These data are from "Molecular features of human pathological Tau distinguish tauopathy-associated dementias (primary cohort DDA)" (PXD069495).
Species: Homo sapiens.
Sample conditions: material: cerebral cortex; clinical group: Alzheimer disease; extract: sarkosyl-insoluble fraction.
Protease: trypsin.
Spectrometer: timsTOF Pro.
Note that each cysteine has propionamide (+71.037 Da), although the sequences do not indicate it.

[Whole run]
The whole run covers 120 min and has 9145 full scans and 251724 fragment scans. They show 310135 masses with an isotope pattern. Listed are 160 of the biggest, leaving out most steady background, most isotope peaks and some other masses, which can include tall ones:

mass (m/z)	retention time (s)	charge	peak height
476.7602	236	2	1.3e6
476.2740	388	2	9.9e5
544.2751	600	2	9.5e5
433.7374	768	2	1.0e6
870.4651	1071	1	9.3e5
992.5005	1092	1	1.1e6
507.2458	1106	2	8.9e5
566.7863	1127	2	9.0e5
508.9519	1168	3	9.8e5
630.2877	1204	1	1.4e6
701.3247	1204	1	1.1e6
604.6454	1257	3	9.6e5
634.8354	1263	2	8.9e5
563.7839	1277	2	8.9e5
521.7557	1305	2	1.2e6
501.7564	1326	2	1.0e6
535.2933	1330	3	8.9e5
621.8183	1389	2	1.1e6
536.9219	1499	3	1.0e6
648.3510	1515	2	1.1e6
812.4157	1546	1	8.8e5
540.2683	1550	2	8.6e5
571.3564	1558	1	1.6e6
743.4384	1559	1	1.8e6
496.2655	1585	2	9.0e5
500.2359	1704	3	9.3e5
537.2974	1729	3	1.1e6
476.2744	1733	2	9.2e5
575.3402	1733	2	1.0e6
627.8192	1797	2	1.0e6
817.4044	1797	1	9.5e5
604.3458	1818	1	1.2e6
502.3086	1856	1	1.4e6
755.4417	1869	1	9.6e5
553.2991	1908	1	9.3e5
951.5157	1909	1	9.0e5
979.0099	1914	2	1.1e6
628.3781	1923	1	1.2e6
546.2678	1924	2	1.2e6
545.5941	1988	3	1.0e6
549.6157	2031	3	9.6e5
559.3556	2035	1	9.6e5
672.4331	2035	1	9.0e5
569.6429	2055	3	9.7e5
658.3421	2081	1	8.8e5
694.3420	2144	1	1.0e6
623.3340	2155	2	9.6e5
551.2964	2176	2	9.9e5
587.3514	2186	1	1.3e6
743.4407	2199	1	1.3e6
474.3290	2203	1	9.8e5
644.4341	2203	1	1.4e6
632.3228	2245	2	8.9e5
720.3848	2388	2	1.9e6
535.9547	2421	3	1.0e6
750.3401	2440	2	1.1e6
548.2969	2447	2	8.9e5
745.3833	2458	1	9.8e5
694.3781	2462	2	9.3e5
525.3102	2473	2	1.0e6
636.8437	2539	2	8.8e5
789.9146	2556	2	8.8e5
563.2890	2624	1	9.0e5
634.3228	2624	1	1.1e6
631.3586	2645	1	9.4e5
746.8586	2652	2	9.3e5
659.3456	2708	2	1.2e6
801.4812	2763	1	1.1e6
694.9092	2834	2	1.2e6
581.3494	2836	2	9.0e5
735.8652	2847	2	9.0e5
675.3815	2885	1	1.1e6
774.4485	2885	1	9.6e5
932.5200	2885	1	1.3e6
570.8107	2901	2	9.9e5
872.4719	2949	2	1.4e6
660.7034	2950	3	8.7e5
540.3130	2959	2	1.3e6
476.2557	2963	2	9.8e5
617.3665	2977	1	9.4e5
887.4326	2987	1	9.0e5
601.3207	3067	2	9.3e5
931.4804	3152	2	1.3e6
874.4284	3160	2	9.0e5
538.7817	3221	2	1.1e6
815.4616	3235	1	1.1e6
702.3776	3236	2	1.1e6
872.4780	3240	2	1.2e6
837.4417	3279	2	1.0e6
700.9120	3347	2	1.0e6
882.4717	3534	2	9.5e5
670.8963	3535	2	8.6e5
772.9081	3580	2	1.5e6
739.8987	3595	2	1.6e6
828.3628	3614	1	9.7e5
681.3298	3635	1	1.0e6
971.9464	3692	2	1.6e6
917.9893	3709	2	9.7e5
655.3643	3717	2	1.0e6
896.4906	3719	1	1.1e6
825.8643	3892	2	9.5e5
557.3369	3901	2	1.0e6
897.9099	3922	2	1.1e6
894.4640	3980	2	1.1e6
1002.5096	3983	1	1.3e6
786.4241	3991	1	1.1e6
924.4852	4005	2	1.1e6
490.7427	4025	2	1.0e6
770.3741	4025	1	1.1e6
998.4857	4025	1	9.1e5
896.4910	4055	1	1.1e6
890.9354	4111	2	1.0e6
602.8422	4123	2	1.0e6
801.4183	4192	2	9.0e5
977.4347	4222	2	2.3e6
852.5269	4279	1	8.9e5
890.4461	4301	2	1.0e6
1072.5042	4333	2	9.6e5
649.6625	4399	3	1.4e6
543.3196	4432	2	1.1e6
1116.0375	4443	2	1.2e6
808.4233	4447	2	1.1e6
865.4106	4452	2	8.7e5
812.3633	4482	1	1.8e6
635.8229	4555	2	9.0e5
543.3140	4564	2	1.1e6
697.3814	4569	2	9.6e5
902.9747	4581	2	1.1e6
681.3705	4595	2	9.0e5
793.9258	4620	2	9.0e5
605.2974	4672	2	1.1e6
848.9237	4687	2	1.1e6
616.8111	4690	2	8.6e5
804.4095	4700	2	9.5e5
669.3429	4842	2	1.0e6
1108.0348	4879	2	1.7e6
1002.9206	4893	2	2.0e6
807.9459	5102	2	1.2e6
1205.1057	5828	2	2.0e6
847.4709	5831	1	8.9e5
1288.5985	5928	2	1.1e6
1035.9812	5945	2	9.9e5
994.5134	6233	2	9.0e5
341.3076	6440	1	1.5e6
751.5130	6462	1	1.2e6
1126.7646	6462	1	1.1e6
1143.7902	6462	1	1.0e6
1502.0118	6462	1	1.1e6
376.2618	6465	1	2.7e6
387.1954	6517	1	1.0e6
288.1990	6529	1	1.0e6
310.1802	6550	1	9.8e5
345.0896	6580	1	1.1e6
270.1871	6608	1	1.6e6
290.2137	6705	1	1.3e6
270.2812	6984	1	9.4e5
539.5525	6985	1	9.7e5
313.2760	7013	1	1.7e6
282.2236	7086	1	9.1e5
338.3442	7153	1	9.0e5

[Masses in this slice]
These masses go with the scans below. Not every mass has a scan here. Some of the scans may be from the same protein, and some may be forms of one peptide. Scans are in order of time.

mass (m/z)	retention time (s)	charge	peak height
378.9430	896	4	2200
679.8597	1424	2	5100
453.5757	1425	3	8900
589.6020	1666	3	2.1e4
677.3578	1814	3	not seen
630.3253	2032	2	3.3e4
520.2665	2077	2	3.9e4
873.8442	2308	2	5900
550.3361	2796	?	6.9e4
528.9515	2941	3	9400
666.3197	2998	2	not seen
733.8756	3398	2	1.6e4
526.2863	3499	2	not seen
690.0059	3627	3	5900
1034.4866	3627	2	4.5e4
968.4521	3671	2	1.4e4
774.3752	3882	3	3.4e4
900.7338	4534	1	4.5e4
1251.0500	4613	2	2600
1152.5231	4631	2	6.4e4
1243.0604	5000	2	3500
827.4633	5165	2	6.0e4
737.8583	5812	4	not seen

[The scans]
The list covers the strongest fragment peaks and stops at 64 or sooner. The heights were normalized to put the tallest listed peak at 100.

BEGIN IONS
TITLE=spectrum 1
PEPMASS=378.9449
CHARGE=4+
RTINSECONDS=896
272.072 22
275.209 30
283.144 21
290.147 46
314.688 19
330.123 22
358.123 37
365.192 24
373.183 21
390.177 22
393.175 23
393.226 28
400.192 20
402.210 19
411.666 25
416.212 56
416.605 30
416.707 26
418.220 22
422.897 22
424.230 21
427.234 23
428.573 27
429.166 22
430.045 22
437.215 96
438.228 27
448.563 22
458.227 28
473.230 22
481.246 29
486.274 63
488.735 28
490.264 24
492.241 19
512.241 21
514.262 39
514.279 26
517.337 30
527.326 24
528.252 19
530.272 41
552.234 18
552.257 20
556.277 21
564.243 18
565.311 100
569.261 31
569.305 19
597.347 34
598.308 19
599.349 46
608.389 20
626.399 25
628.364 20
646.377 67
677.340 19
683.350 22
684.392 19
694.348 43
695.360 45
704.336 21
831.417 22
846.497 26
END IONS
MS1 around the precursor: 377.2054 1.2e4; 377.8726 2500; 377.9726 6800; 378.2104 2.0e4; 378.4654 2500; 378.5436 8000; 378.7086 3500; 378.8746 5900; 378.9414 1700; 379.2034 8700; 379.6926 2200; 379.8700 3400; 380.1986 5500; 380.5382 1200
Ion assignments:
- 290.147: y2
- 416.212: y6 2+
- 437.215: y3
- 438.228: y10 3+
- 458.227: b4
- 552.234: b5-NH3
- 565.311: y4
- 569.261: b5
- 683.350: y11-H2O 2+
- 694.348: y5
- 831.417: y6
Candidate: EAEKE[Dehydrated]LHEKFDR (long shot, 35%); alternatively E[Dehydrated]AEKELHEKFDR (long shot, 25%); alternatively EAE[Dehydrated]KELHEKFDR (long shot, 25%)

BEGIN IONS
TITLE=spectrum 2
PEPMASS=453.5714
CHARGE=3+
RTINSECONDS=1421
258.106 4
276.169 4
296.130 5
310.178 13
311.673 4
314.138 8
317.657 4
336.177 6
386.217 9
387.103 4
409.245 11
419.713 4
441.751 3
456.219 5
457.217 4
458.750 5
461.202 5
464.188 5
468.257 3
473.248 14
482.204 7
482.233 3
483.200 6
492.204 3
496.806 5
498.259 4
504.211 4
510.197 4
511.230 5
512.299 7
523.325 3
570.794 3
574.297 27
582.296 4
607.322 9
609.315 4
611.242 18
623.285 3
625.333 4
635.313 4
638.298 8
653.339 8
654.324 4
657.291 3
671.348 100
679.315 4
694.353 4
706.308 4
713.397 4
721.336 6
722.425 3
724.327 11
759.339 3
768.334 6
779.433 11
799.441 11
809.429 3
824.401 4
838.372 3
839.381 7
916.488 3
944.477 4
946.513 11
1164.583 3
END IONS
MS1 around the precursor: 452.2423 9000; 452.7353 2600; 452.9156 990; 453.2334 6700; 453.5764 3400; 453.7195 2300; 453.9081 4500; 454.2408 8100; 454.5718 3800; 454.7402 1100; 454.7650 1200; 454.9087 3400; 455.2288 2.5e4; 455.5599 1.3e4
Ion assignments:
- 314.138: internal PSE
- 336.177: y6 2+
- 386.217: y3
- 456.219: y4-NH3
- 461.202: internal PSEF
- 473.248: y4
- 574.297: y5
- 653.339: y6-H2O
- 654.324: y6-NH3
- 671.348: y6
- 799.441: y7
- 946.513: y8
Candidate: VPSEFKPTSPNR (near certain, 99%)

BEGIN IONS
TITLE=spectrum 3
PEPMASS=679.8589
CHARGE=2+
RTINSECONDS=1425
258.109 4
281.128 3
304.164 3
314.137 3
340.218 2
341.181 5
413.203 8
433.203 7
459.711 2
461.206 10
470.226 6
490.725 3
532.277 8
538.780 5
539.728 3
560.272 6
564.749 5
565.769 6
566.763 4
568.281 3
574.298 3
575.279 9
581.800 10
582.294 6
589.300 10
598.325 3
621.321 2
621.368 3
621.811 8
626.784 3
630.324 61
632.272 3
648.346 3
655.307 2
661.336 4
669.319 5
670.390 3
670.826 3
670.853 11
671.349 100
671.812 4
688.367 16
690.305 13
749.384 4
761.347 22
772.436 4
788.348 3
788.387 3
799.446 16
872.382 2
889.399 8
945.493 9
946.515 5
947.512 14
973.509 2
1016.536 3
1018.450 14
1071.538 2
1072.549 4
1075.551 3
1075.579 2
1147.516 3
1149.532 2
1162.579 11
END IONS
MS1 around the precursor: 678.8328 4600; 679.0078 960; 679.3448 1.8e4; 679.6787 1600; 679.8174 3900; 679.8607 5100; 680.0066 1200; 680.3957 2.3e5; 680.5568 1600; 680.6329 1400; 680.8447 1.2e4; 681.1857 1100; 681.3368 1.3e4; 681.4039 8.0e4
Same neutral mass as scan 2, in a different charge state and at about the same time. The peaks in common include that scan's y5, y6, y7 and y8.
Ion assignments:
- 314.137: internal PSE
- 413.203: b4
- 461.206: internal PSEF
- 532.277: a5
- 560.272: b5
- 574.298: y5
- 581.800: y10 2+
- 589.300: internal PSEFK
- 621.321: y11-H2O 2+
- 621.811: y11-NH3 2+
- 630.324: y11 2+
- 670.853: precursor-H2O 2+
- 671.349: y6
- 688.367: b6
- 799.446: y7
- 946.515: y8
- 973.509: b9
- 1075.551: y9
- 1162.579: y10
Candidate: VPSEFKPTSPNR (near certain, 99%)

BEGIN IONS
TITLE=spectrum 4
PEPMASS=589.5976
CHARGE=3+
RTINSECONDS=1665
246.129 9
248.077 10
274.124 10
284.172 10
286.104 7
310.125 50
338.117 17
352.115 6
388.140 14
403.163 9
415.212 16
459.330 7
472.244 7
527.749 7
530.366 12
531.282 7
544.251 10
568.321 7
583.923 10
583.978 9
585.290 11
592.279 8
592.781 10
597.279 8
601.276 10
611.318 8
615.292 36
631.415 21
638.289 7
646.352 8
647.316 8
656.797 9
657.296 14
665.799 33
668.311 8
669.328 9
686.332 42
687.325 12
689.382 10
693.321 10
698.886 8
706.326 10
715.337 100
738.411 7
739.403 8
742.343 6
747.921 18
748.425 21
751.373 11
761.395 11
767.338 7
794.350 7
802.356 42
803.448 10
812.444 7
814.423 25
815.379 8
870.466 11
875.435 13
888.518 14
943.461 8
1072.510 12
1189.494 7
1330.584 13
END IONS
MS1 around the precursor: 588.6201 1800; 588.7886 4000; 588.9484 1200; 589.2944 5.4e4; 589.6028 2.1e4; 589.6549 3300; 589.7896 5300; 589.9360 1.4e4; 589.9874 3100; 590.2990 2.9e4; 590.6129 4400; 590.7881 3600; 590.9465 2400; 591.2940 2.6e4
Ion assignments:
- 246.129: internal CV-CO
- 274.124: internal CV
- 284.172: y2
- 310.125: a2
- 338.117: b2
- 403.163: internal CVE
- 415.212: y3
- 472.244: y8 2+
- 527.749: y9-H2O 2+
- 544.251: y4
- 583.923: precursor-NH3 3+
- 592.279: y10-H2O 2+
- 592.781: y10-H2O 2+ 13C
- 597.279: y5-H2O
- 601.276: y10 2+
- 615.292: y5
- 656.797: y11-H2O 2+
- 657.296: y11-NH3 2+
- 665.799: y11 2+
- 668.311: y6-H2O
- 686.332: y6
- 706.326: y12-H2O 2+
- 715.337: y12 2+
- 802.356: y13 2+
- 814.423: y7
- 943.461: y8
- 1072.510: y9
- 1330.584: y11
Candidate: YCVEEEEKAAEMHK (near certain, 99%)
Probable co-eluting peptide: SGQVEHLQQETAALKK, charge 3, m/z 589.65; its peaks: y4 459.330, y5 530.366, y6 631.415, b6 638.289, b7 751.373, y8 888.518

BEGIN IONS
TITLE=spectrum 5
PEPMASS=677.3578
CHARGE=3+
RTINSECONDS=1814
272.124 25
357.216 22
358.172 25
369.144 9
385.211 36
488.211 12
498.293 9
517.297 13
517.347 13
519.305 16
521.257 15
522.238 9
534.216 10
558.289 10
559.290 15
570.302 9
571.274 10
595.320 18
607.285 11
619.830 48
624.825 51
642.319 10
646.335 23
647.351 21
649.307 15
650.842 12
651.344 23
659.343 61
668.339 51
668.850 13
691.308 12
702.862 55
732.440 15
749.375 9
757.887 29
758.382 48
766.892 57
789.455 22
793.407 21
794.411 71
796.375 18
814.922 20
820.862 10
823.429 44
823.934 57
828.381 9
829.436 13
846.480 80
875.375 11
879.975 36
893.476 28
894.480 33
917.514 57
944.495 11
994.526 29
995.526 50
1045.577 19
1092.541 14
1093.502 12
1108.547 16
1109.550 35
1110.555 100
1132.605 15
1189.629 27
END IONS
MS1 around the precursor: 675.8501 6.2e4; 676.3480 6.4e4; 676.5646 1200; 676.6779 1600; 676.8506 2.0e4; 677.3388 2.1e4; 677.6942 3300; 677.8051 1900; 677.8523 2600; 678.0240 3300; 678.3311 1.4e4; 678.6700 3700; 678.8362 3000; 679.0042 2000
Ion assignments:
- 272.124: b3
- 357.216: a4
- 385.211: b4
- 498.293: b5
- 517.347: y4
- 558.289: y11-NH3 2+
- 595.320: y12 2+
- 650.842: y13-NH3 2+
- 659.343: y13 2+
- 702.862: y14 2+
- 732.440: y6
- 757.887: y15-H2O 2+
- 758.382: y15-NH3 2+
- 766.892: y15 2+
- 789.455: y7
- 814.922: y16-NH3 2+
- 823.429: y16 2+
- 823.934: y16 2+ 13C
- 846.480: y8
- 879.975: y17 2+
- 917.514: y9
- 944.495: y18 2+
- 1045.577: y10
- 1132.605: y11
- 1189.629: y12
Candidate: AAELLQSQGSQAGGSQTLKR (near certain, 99%)

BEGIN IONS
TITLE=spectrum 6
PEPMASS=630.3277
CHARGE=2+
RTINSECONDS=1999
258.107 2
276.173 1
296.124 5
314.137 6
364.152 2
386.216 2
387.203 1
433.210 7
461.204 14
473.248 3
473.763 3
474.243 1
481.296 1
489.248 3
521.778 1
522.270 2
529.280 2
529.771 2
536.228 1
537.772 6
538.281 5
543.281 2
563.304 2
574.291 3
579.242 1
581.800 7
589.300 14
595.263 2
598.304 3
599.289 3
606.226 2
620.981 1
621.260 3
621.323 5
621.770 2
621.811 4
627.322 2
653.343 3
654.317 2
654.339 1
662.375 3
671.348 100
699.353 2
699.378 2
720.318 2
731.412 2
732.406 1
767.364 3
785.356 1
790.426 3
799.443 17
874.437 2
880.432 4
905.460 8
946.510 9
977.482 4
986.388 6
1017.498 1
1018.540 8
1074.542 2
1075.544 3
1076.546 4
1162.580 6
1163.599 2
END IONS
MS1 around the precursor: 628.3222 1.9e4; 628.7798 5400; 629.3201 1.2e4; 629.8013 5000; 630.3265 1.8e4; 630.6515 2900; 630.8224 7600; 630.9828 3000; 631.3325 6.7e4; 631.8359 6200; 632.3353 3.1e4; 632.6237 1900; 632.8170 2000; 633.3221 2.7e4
Against scan 2, the neutral mass is about 99.05 Da lighter. Recurring here: that scan's y3, y4, y5, y6, y7 and y8.
Ion assignments:
- 276.173: internal FK
- 296.124: b3-H2O
- 314.137: b3
- 364.152: internal SEF
- 386.216: y3
- 433.210: a4
- 461.204: b4
- 473.248: y4
- 473.763: y8 2+
- 529.280: y9-H2O 2+
- 529.771: y9-NH3 2+
- 538.281: y9 2+
- 574.291: y5
- 581.800: y10 2+
- 589.300: b5
- 621.323: precursor-H2O 2+
- 621.811: precursor-NH3 2+
- 653.343: y6-H2O
- 654.317: y6-NH3
- 671.348: y6
- 799.443: y7
- 874.437: b8
- 946.510: y8
- 1075.544: y9
- 1076.546: y9 13C
- 1162.580: y10
Candidate: PSEFKPTSPNR (near certain, 99%)

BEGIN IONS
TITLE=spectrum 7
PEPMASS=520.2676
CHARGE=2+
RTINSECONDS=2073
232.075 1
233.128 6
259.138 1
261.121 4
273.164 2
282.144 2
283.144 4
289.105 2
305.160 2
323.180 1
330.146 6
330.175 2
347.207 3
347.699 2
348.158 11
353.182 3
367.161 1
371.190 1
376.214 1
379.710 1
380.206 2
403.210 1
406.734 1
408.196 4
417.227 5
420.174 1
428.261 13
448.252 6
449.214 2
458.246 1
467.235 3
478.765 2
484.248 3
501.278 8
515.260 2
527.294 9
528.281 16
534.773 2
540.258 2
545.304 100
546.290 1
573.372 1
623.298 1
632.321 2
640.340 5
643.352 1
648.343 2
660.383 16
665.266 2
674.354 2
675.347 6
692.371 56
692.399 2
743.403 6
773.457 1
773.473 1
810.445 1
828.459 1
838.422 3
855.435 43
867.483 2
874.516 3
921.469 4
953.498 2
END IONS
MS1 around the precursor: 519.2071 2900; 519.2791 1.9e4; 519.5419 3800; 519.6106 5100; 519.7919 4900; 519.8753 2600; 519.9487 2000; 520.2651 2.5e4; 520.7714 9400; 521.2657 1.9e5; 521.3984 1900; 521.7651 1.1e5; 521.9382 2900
Ion assignments:
- 233.128: internal PY-CO
- 261.121: internal PY
- 330.146: b3-H2O
- 330.175: y3-NH3
- 347.207: y3
- 348.158: b3
- 371.190: internal PTTA
- 448.252: y4
- 527.294: y5-H2O
- 528.281: y5-NH3
- 545.304: y5
- 674.354: y6-H2O
- 675.347: y6-NH3
- 692.371: y6
- 838.422: y7-NH3
- 855.435: y7
Candidate: SPYFPTTAR (near certain, 99%)

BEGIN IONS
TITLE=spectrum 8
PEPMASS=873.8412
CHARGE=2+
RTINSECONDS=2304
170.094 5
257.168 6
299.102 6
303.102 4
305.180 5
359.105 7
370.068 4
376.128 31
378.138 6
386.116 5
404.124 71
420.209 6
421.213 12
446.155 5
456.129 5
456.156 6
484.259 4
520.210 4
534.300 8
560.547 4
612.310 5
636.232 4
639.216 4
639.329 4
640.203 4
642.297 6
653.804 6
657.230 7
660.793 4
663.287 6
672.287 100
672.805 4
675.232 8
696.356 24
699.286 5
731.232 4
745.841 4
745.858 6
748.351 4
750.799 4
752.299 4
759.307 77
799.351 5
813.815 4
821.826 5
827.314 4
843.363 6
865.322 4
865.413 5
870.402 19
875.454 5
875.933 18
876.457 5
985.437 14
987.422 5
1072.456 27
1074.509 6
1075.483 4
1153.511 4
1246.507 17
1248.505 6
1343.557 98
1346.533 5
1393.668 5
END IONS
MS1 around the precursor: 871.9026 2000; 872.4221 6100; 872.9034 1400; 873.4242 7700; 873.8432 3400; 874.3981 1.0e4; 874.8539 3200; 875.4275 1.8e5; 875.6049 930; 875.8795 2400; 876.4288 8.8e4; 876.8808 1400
Ion assignments:
- 305.180: y3
- 376.128: a3
- 386.116: b3-H2O
- 404.124: b3
- 420.209: y4
- 446.155: internal CPC
- 672.287: y11 2+
- 696.356: y6
- 750.799: y12-NH3 2+
- 759.307: y12 2+
- 865.322: precursor-NH3 2+
- 870.402: y7
- 985.437: y8
- 1072.456: y9
- 1246.507: y10
- 1343.557: y11
Candidate: DNCPCSDCYLDSAK (near certain, 99%)

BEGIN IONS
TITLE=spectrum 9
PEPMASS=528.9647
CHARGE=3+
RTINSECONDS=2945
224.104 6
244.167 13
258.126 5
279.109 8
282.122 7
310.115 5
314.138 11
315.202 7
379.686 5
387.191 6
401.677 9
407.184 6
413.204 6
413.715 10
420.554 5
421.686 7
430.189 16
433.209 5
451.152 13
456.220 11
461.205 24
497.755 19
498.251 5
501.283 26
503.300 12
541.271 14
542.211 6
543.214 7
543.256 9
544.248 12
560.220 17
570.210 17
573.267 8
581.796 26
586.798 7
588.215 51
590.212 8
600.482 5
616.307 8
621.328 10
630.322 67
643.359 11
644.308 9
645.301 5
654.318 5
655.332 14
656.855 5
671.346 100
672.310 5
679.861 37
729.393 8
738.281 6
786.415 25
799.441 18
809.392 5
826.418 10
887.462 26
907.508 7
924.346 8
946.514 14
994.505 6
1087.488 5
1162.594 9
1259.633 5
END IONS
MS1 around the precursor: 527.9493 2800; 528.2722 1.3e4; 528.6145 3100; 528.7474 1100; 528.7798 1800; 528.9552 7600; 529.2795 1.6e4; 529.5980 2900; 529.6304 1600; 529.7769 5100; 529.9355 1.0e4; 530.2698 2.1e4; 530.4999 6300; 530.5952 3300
Relative to scan 3, the neutral mass is about 226.17 Da heavier. The peaks in common include that scan's y6, y7, y8, y10, y10 2+ and y11 2+.
Ion assignments:
- 413.204: internal VPSE
- 420.554: y11 3+
- 456.220: y4-NH3
- 461.205: internal PSEF
- 581.796: y10 2+
- 630.322: y11 2+
- 654.318: y6-NH3
- 671.346: y6
- 679.861: y12 2+
- 799.441: y7
- 946.514: y8
- 1162.594: y10
- 1259.633: y11
Candidate: LIVPSEFKPTSPNR (very likely, 90%)

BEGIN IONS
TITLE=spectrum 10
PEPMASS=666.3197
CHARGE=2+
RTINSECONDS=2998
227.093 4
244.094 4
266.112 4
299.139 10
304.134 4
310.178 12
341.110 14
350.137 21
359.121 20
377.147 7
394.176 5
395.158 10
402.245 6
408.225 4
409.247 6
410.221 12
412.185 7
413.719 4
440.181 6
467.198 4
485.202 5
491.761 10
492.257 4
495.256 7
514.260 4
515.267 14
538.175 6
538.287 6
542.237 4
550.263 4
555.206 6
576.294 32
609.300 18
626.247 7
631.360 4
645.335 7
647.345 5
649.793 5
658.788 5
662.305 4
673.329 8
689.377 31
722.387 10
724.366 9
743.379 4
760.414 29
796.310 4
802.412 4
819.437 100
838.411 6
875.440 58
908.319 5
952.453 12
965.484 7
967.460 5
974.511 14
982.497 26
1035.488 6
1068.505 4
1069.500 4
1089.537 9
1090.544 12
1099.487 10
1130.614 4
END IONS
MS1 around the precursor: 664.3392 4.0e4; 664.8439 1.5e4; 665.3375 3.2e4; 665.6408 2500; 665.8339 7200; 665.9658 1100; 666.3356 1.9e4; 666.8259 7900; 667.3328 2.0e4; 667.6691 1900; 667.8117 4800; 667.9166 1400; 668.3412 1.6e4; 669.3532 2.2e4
Ion assignments:
- 350.137: b3
- 408.225: y3
- 410.221: y7 2+
- 491.761: y8 2+
- 495.256: y4
- 609.300: y5
- 673.329: internal PINSNF
- 722.387: y6
- 802.412: y7-NH3
- 819.437: y7
- 965.484: y8-NH3
- 982.497: y8
Candidate: ADYYPINSNFK (near certain, 99%)

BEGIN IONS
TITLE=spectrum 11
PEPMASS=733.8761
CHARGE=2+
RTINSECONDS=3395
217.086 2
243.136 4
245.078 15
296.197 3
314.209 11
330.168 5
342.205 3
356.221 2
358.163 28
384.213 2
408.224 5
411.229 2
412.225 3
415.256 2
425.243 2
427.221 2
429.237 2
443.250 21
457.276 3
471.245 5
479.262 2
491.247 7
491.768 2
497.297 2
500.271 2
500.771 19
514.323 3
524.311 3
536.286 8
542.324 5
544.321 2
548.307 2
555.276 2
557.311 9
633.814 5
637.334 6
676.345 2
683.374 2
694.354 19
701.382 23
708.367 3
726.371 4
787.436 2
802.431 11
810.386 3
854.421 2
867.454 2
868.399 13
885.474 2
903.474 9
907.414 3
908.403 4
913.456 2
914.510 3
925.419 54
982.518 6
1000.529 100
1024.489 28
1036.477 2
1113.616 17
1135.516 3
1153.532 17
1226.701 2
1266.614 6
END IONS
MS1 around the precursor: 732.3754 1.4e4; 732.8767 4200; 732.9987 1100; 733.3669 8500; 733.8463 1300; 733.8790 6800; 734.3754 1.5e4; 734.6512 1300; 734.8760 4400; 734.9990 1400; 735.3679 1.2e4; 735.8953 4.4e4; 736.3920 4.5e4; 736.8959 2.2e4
Ion assignments:
- 243.136: internal LE
- 296.197: b3-H2O
- 314.209: b3
- 342.205: internal LEV
- 356.221: internal LLE
- 408.224: y3
- 415.256: a4
- 425.243: b4-H2O
- 443.250: b4
- 479.262: y4
- 514.323: a5
- 524.311: b5-H2O
- 536.286: y5
- 542.324: b5
- 633.814: y12 2+
- 637.334: y6
- 676.345: y7-H2O
- 694.354: y7
- 868.399: y8
- 907.414: y9-H2O
- 908.403: y9-NH3
- 913.456: b9-H2O
- 925.419: y9
- 1024.489: y10
- 1135.516: y11-H2O
- 1153.532: y11
- 1266.614: y12
Candidate: SLLEVGCGTGANFK (near certain, 99%)

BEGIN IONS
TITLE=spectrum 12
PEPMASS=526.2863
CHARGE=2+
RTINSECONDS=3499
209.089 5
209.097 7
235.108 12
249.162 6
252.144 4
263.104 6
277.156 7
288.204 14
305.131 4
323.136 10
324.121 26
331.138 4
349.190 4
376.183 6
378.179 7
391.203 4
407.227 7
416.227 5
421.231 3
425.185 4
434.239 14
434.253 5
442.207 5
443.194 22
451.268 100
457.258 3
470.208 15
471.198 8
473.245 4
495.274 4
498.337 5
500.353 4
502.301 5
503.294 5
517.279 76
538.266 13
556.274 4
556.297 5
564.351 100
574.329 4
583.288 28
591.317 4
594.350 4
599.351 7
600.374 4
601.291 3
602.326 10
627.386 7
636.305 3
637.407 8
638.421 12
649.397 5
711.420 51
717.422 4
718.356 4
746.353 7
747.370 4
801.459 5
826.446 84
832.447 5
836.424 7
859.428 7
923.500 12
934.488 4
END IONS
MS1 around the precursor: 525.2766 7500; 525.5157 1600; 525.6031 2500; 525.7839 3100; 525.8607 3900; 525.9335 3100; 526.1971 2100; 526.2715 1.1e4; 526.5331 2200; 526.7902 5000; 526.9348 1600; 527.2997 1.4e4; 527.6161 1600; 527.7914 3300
Ion assignments:
- 235.108: internal DF-CO
- 249.162: internal IY-CO
- 263.104: internal DF
- 277.156: internal IY
- 288.204: y2
- 323.136: b3-H2O
- 324.121: b3-NH3
- 434.239: y3-NH3
- 451.268: y3
- 470.208: b4-H2O
- 517.279: precursor-H2O 2+
- 564.351: y4
- 583.288: b5-H2O
- 636.305: internal PDFIY
- 711.420: y5
- 746.353: b6-H2O
- 826.446: y6
- 859.428: b7-H2O
- 923.500: y7
Candidate: QPDFIYLR (near certain, 99%)

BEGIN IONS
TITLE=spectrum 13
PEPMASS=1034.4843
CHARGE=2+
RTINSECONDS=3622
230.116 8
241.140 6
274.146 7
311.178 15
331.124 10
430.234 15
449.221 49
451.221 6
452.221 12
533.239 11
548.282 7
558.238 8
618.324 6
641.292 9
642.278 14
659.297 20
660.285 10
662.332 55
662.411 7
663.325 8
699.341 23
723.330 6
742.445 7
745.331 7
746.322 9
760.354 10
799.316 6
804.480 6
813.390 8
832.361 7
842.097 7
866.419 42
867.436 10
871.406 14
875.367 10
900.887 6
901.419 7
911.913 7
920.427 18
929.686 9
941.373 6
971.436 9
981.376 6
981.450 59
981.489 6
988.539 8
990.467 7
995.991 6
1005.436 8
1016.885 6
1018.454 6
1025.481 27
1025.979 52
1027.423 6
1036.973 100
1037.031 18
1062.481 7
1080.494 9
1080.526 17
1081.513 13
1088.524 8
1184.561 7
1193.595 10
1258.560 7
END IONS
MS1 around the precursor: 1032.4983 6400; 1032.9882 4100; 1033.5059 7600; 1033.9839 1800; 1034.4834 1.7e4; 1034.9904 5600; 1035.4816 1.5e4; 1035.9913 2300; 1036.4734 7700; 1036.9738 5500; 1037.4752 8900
Ion assignments:
- 230.116: b2
- 331.124: internal TGGD
- 430.234: b4
- 449.221: y3
- 548.282: y4
- 641.292: b7-H2O
- 642.278: b7-NH3
- 659.297: b7
- 662.332: y5
- 746.322: b8
- 866.419: y7
- 875.367: b9
- 971.436: b10-NH3
- 981.450: y8
- 1025.481: precursor-H2O 2+
- 1025.979: precursor-NH3 2+
- 1080.526: y9
- 1184.561: b12-H2O
- 1193.595: y10
Candidate: QTVTGGDSEIVDGFNVCQK (near certain, 99%)

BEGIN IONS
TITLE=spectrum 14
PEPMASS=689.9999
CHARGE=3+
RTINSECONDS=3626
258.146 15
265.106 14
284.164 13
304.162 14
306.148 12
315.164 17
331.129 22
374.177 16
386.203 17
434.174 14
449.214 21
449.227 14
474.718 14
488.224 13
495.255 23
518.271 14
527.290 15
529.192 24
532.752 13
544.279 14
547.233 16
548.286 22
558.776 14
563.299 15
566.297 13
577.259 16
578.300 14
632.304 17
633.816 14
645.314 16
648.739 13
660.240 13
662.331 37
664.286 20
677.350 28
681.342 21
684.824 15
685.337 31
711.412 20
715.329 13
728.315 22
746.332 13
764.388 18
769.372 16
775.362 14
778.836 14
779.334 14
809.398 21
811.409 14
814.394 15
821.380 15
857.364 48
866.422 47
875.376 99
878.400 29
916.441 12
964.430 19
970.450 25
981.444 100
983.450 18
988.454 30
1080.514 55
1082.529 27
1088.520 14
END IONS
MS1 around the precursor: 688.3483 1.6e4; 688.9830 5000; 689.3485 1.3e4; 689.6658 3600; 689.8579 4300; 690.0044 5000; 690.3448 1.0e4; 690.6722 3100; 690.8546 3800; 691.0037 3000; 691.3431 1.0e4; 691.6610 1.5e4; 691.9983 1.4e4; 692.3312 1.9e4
Same neutral mass as scan 13, in a different charge state and at about the same time. Shared peaks include that scan's b8, b9, y3, y4, y5, y7, y8 and y9.
Ion assignments:
- 258.146: y2-NH3
- 315.164: internal VTGG
- 449.214: y3
- 544.279: b6
- 548.286: y4
- 662.331: y5
- 728.315: b8-H2O
- 746.332: b8
- 809.398: y6
- 857.364: b9-H2O
- 866.422: y7
- 875.376: b9
- 964.430: y8-NH3
- 970.450: y18 2+
- 981.444: y8
- 988.454: b10
- 1080.514: y9
Candidate: QTVTGGDSEIVDGFNVCQK (near certain, 99%)

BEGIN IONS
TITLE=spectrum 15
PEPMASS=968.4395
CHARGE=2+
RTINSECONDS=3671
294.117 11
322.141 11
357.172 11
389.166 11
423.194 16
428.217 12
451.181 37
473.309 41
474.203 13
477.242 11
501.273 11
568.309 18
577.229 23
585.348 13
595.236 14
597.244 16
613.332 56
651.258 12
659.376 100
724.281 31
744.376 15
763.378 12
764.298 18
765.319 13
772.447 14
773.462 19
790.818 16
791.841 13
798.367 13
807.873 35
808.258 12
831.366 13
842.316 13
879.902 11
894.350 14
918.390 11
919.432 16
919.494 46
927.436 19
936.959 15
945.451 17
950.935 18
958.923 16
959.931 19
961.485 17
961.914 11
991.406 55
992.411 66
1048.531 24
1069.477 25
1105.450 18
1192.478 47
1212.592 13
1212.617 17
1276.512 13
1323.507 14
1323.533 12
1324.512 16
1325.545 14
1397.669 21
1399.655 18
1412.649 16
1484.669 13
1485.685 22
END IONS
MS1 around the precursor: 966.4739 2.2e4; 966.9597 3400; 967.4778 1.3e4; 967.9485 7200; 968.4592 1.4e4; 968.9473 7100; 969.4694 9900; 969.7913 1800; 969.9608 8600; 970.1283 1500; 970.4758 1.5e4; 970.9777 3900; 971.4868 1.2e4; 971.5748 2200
Ion assignments:
- 389.166: internal AWM
- 613.332: b5
- 651.258: y4
- 744.376: b6
- 765.319: y5
- 790.818: y12 2+
- 894.350: y6
- 927.436: b8-H2O
- 945.451: b8
- 959.931: precursor-NH3 2+
- 991.406: y7
- 992.411: y7 13C
- 1105.450: y8
- 1192.478: y9
- 1323.533: y10
Candidate: LLEAWMSNPENCCQR (near certain, 99%)
Probable co-eluting peptide: TGYESGEYEM[Oxidation]LGEGLGVK, charge 2, m/z 967.94; its peaks: b3 322.141, b4 451.181, y5 473.309, b6 595.236, b7 724.281, y9 919.494, y10 1048.531

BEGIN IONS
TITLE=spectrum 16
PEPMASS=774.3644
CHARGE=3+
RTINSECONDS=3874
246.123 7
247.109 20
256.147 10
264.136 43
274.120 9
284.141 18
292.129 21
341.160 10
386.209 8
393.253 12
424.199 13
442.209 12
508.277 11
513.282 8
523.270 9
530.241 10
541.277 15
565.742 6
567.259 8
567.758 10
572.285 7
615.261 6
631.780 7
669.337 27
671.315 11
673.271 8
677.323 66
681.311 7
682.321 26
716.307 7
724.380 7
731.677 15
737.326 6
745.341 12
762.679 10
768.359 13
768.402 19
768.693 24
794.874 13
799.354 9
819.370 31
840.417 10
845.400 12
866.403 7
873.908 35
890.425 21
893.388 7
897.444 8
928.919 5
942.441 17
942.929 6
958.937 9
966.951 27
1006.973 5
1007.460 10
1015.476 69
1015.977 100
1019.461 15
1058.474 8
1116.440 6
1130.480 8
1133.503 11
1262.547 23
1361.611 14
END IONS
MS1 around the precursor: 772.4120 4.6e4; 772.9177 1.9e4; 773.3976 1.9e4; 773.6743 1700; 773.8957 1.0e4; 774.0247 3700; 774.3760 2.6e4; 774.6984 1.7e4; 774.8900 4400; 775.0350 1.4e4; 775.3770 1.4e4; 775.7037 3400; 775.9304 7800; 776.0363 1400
Ion assignments:
- 256.147: internal PW-CO
- 264.136: a2
- 274.120: b2-H2O
- 284.141: internal PW
- 292.129: b2
- 341.160: internal PWG
- 393.253: y3
- 442.209: internal PWGT
- 508.277: y4
- 541.277: internal PWGTV
- 567.259: y9 2+
- 567.758: y9 2+ 13C
- 615.261: b5-NH3
- 631.780: y10 2+
- 669.337: internal PWGTVQ
- 677.323: y17 3+
- 681.311: y11 2+
- 682.321: y5
- 716.307: b6-NH3
- 731.677: y18 3+
- 745.341: y12 2+
- 768.359: precursor-H2O 3+
- 768.693: precursor-NH3 3+
- 794.874: y13 2+
- 845.400: y14 2+
- 873.908: y15 2+
- 890.425: y7
- 942.441: b8-H2O
- 966.951: y16 2+
- 1006.973: y17-NH3 2+
- 1015.476: y17 2+
- 1015.977: y17 2+ 13C
- 1019.461: y8
- 1133.503: y9
- 1262.547: y10
- 1361.611: y11
Candidate: QYPWGTVQVENEAHCDFVK (near certain, 99%)

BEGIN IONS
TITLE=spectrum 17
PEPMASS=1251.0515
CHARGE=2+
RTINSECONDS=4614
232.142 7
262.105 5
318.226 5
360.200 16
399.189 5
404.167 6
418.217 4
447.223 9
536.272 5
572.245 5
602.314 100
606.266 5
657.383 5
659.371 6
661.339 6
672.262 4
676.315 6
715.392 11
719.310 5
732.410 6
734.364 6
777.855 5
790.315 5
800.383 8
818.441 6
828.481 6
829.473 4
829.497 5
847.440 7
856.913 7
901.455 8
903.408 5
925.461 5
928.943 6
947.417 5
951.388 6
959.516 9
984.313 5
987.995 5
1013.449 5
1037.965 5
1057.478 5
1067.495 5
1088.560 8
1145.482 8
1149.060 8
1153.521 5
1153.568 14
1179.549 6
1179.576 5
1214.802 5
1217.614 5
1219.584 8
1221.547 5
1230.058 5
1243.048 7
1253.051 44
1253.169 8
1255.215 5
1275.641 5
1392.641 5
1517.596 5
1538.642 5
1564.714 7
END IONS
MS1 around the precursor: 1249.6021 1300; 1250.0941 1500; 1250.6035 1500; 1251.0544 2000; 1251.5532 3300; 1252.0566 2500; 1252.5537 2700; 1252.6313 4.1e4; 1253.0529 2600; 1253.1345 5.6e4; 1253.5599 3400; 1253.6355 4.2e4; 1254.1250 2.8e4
Ion assignments:
- 232.142: y2
- 360.200: b3
- 447.223: y4
- 657.383: y6
- 719.310: b6
- 777.855: y13 2+
- 947.417: b8
Candidate: VLM[Oxidation]EDDDLYSCMVENPISQGR (toss-up, 55%); alternatively VLMEDDDLYSCM[Oxidation]VENPISQGR (long shot, 5%)

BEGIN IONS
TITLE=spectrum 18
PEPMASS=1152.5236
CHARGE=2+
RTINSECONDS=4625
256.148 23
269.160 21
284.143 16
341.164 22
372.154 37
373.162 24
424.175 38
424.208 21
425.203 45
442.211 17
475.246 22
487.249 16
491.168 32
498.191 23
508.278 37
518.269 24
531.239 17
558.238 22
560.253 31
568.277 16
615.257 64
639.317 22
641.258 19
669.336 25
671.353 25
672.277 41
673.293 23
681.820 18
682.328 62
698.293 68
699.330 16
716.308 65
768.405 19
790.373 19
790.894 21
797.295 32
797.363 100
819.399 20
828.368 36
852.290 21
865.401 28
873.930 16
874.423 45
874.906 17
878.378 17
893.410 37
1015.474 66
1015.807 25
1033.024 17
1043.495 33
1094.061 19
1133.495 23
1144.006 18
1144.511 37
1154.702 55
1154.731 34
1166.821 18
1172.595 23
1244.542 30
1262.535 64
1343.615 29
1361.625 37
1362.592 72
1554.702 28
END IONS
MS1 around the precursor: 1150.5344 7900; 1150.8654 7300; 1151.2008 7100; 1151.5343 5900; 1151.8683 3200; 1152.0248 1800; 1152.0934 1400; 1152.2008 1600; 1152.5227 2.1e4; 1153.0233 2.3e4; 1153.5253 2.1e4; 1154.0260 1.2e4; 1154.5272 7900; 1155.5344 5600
Against scan 16, the neutral mass is about 17.04 Da lighter. Recurring here: scan 16's y4, y5, y9, y10, y11 and y17 2+.
Ion assignments:
- 341.164: internal PWG
- 372.154: b3
- 442.211: internal PWGT
- 508.278: y4
- 558.238: b4
- 615.257: b5
- 669.336: internal PWGTVQ
- 682.328: y5
- 698.293: b6-H2O
- 716.308: b6
- 797.363: b7-H2O
- 865.401: y15-NH3 2+
- 1015.474: y17 2+
- 1133.495: y9
- 1144.006: precursor-NH3 2+
- 1144.511: precursor-NH3 2+ 13C
- 1244.542: y10-H2O
- 1262.535: y10
- 1343.615: y11-H2O
- 1361.625: y11
Candidate: [Gln->pyro-Glu]-QYPWGTVQVENEAHCDFVK (near certain, 99%)

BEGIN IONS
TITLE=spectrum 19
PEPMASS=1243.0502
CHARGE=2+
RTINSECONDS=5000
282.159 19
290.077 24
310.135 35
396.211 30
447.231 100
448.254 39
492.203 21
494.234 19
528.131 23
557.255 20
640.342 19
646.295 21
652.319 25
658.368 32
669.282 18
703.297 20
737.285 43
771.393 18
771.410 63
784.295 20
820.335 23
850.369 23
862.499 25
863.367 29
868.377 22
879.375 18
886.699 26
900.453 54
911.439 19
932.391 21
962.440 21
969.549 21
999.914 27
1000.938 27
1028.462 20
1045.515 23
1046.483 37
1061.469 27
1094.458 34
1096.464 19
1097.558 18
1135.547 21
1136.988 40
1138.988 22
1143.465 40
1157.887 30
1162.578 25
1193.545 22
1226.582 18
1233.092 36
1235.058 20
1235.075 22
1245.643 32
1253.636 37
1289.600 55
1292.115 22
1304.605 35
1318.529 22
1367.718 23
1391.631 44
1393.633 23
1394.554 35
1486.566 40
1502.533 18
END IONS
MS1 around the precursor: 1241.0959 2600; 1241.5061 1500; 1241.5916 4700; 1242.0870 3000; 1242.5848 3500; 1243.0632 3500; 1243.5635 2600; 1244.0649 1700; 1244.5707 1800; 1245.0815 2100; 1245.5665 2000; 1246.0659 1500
Ion assignments:
- 447.231: y4
- 640.342: y6-NH3
- 703.297: b6
- 771.410: y7
- 900.453: y8
- 1094.458: b9
- 1136.988: y19 2+
- 1193.545: y20 2+
- 1304.605: y11
- 1391.631: y12
- 1486.566: b12
Candidate: VLMEDDDLYSCMVENPISQGR (very likely, 90%)

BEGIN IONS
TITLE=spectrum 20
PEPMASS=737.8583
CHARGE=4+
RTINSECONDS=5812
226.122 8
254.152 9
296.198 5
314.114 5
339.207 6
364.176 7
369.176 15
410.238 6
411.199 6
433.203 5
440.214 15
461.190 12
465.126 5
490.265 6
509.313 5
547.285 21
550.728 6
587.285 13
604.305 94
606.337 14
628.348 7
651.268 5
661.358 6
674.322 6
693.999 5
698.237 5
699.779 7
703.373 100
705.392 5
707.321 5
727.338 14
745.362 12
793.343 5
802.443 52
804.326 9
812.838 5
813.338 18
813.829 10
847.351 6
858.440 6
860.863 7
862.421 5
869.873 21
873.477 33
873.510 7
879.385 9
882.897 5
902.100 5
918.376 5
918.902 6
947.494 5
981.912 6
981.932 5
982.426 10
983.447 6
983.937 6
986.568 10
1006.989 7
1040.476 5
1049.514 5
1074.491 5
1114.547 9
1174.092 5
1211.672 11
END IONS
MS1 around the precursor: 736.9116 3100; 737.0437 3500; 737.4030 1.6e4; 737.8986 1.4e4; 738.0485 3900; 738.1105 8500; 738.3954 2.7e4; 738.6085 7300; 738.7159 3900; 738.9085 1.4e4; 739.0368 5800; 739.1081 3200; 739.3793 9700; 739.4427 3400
Ion assignments: no ion series assigned
Candidate: no peptide assigned

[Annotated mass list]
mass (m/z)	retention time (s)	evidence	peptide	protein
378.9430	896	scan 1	EAEKE[Dehydrated]LHEKFDR (site uncertain)	SEPTIN6
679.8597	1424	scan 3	VPSEFKPTSPNR	SLC4A4
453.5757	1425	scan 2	VPSEFKPTSPNR	SLC4A4
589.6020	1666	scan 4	YCVEEEEKAAEMHK	GTF2I
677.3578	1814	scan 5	AAELLQSQGSQAGGSQTLKR	SEPTIN6
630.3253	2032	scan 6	PSEFKPTSPNR	SLC4A4
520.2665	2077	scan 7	SPYFPTTAR	SLC4A4
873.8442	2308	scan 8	DNCPCSDCYLDSAK	BBOX1
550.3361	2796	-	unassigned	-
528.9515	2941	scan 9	LIVPSEFKPTSPNR	SLC4A4
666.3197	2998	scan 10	ADYYPINSNFK	SLC4A4
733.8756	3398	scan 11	SLLEVGCGTGANFK	TMT1A
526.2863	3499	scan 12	QPDFIYLR	SLC4A4 (or a close relative)
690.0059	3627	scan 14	QTVTGGDSEIVDGFNVCQK	BBOX1
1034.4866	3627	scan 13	QTVTGGDSEIVDGFNVCQK	BBOX1
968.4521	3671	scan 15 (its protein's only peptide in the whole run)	LLEAWMSNPENCCQR	ANKIB1 (rests on one peptide)
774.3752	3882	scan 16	QYPWGTVQVENEAHCDFVK	SEPTIN6
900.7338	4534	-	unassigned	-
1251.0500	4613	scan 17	VLM[Oxidation]EDDDLYSCMVENPISQGR (uncertain)	HEPACAM, if the peptide is right
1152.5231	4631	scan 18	[Gln->pyro-Glu]-QYPWGTVQVENEAHCDFVK	SEPTIN6
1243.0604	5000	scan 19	VLMEDDDLYSCMVENPISQGR	HEPACAM
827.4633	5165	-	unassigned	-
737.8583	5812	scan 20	unassigned	-

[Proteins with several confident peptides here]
- Scans 1, 5, 16 and 18: 3 peptides of Septin-6 (SEPTIN6, Q14141). These scans cover residues 255-273, 359-370 and 402-421 of its 434 residues.
- Scans 2, 3, 6, 7, 9, 10 and 12: 6 peptides of Electrogenic sodium bicarbonate cotransporter 1 (SLC4A4, Q9Y6R1). These scans cover residues 608-618, 716-724, 753-766 and 936-943 of its 1079 residues. 1 of the peptides could also come from a close relative.
- Scans 8, 13 and 14: 2 peptides of Gamma-butyrobetaine dioxygenase (BBOX1, O75936). These scans cover residues 36-49 and 222-240 of its 387 residues.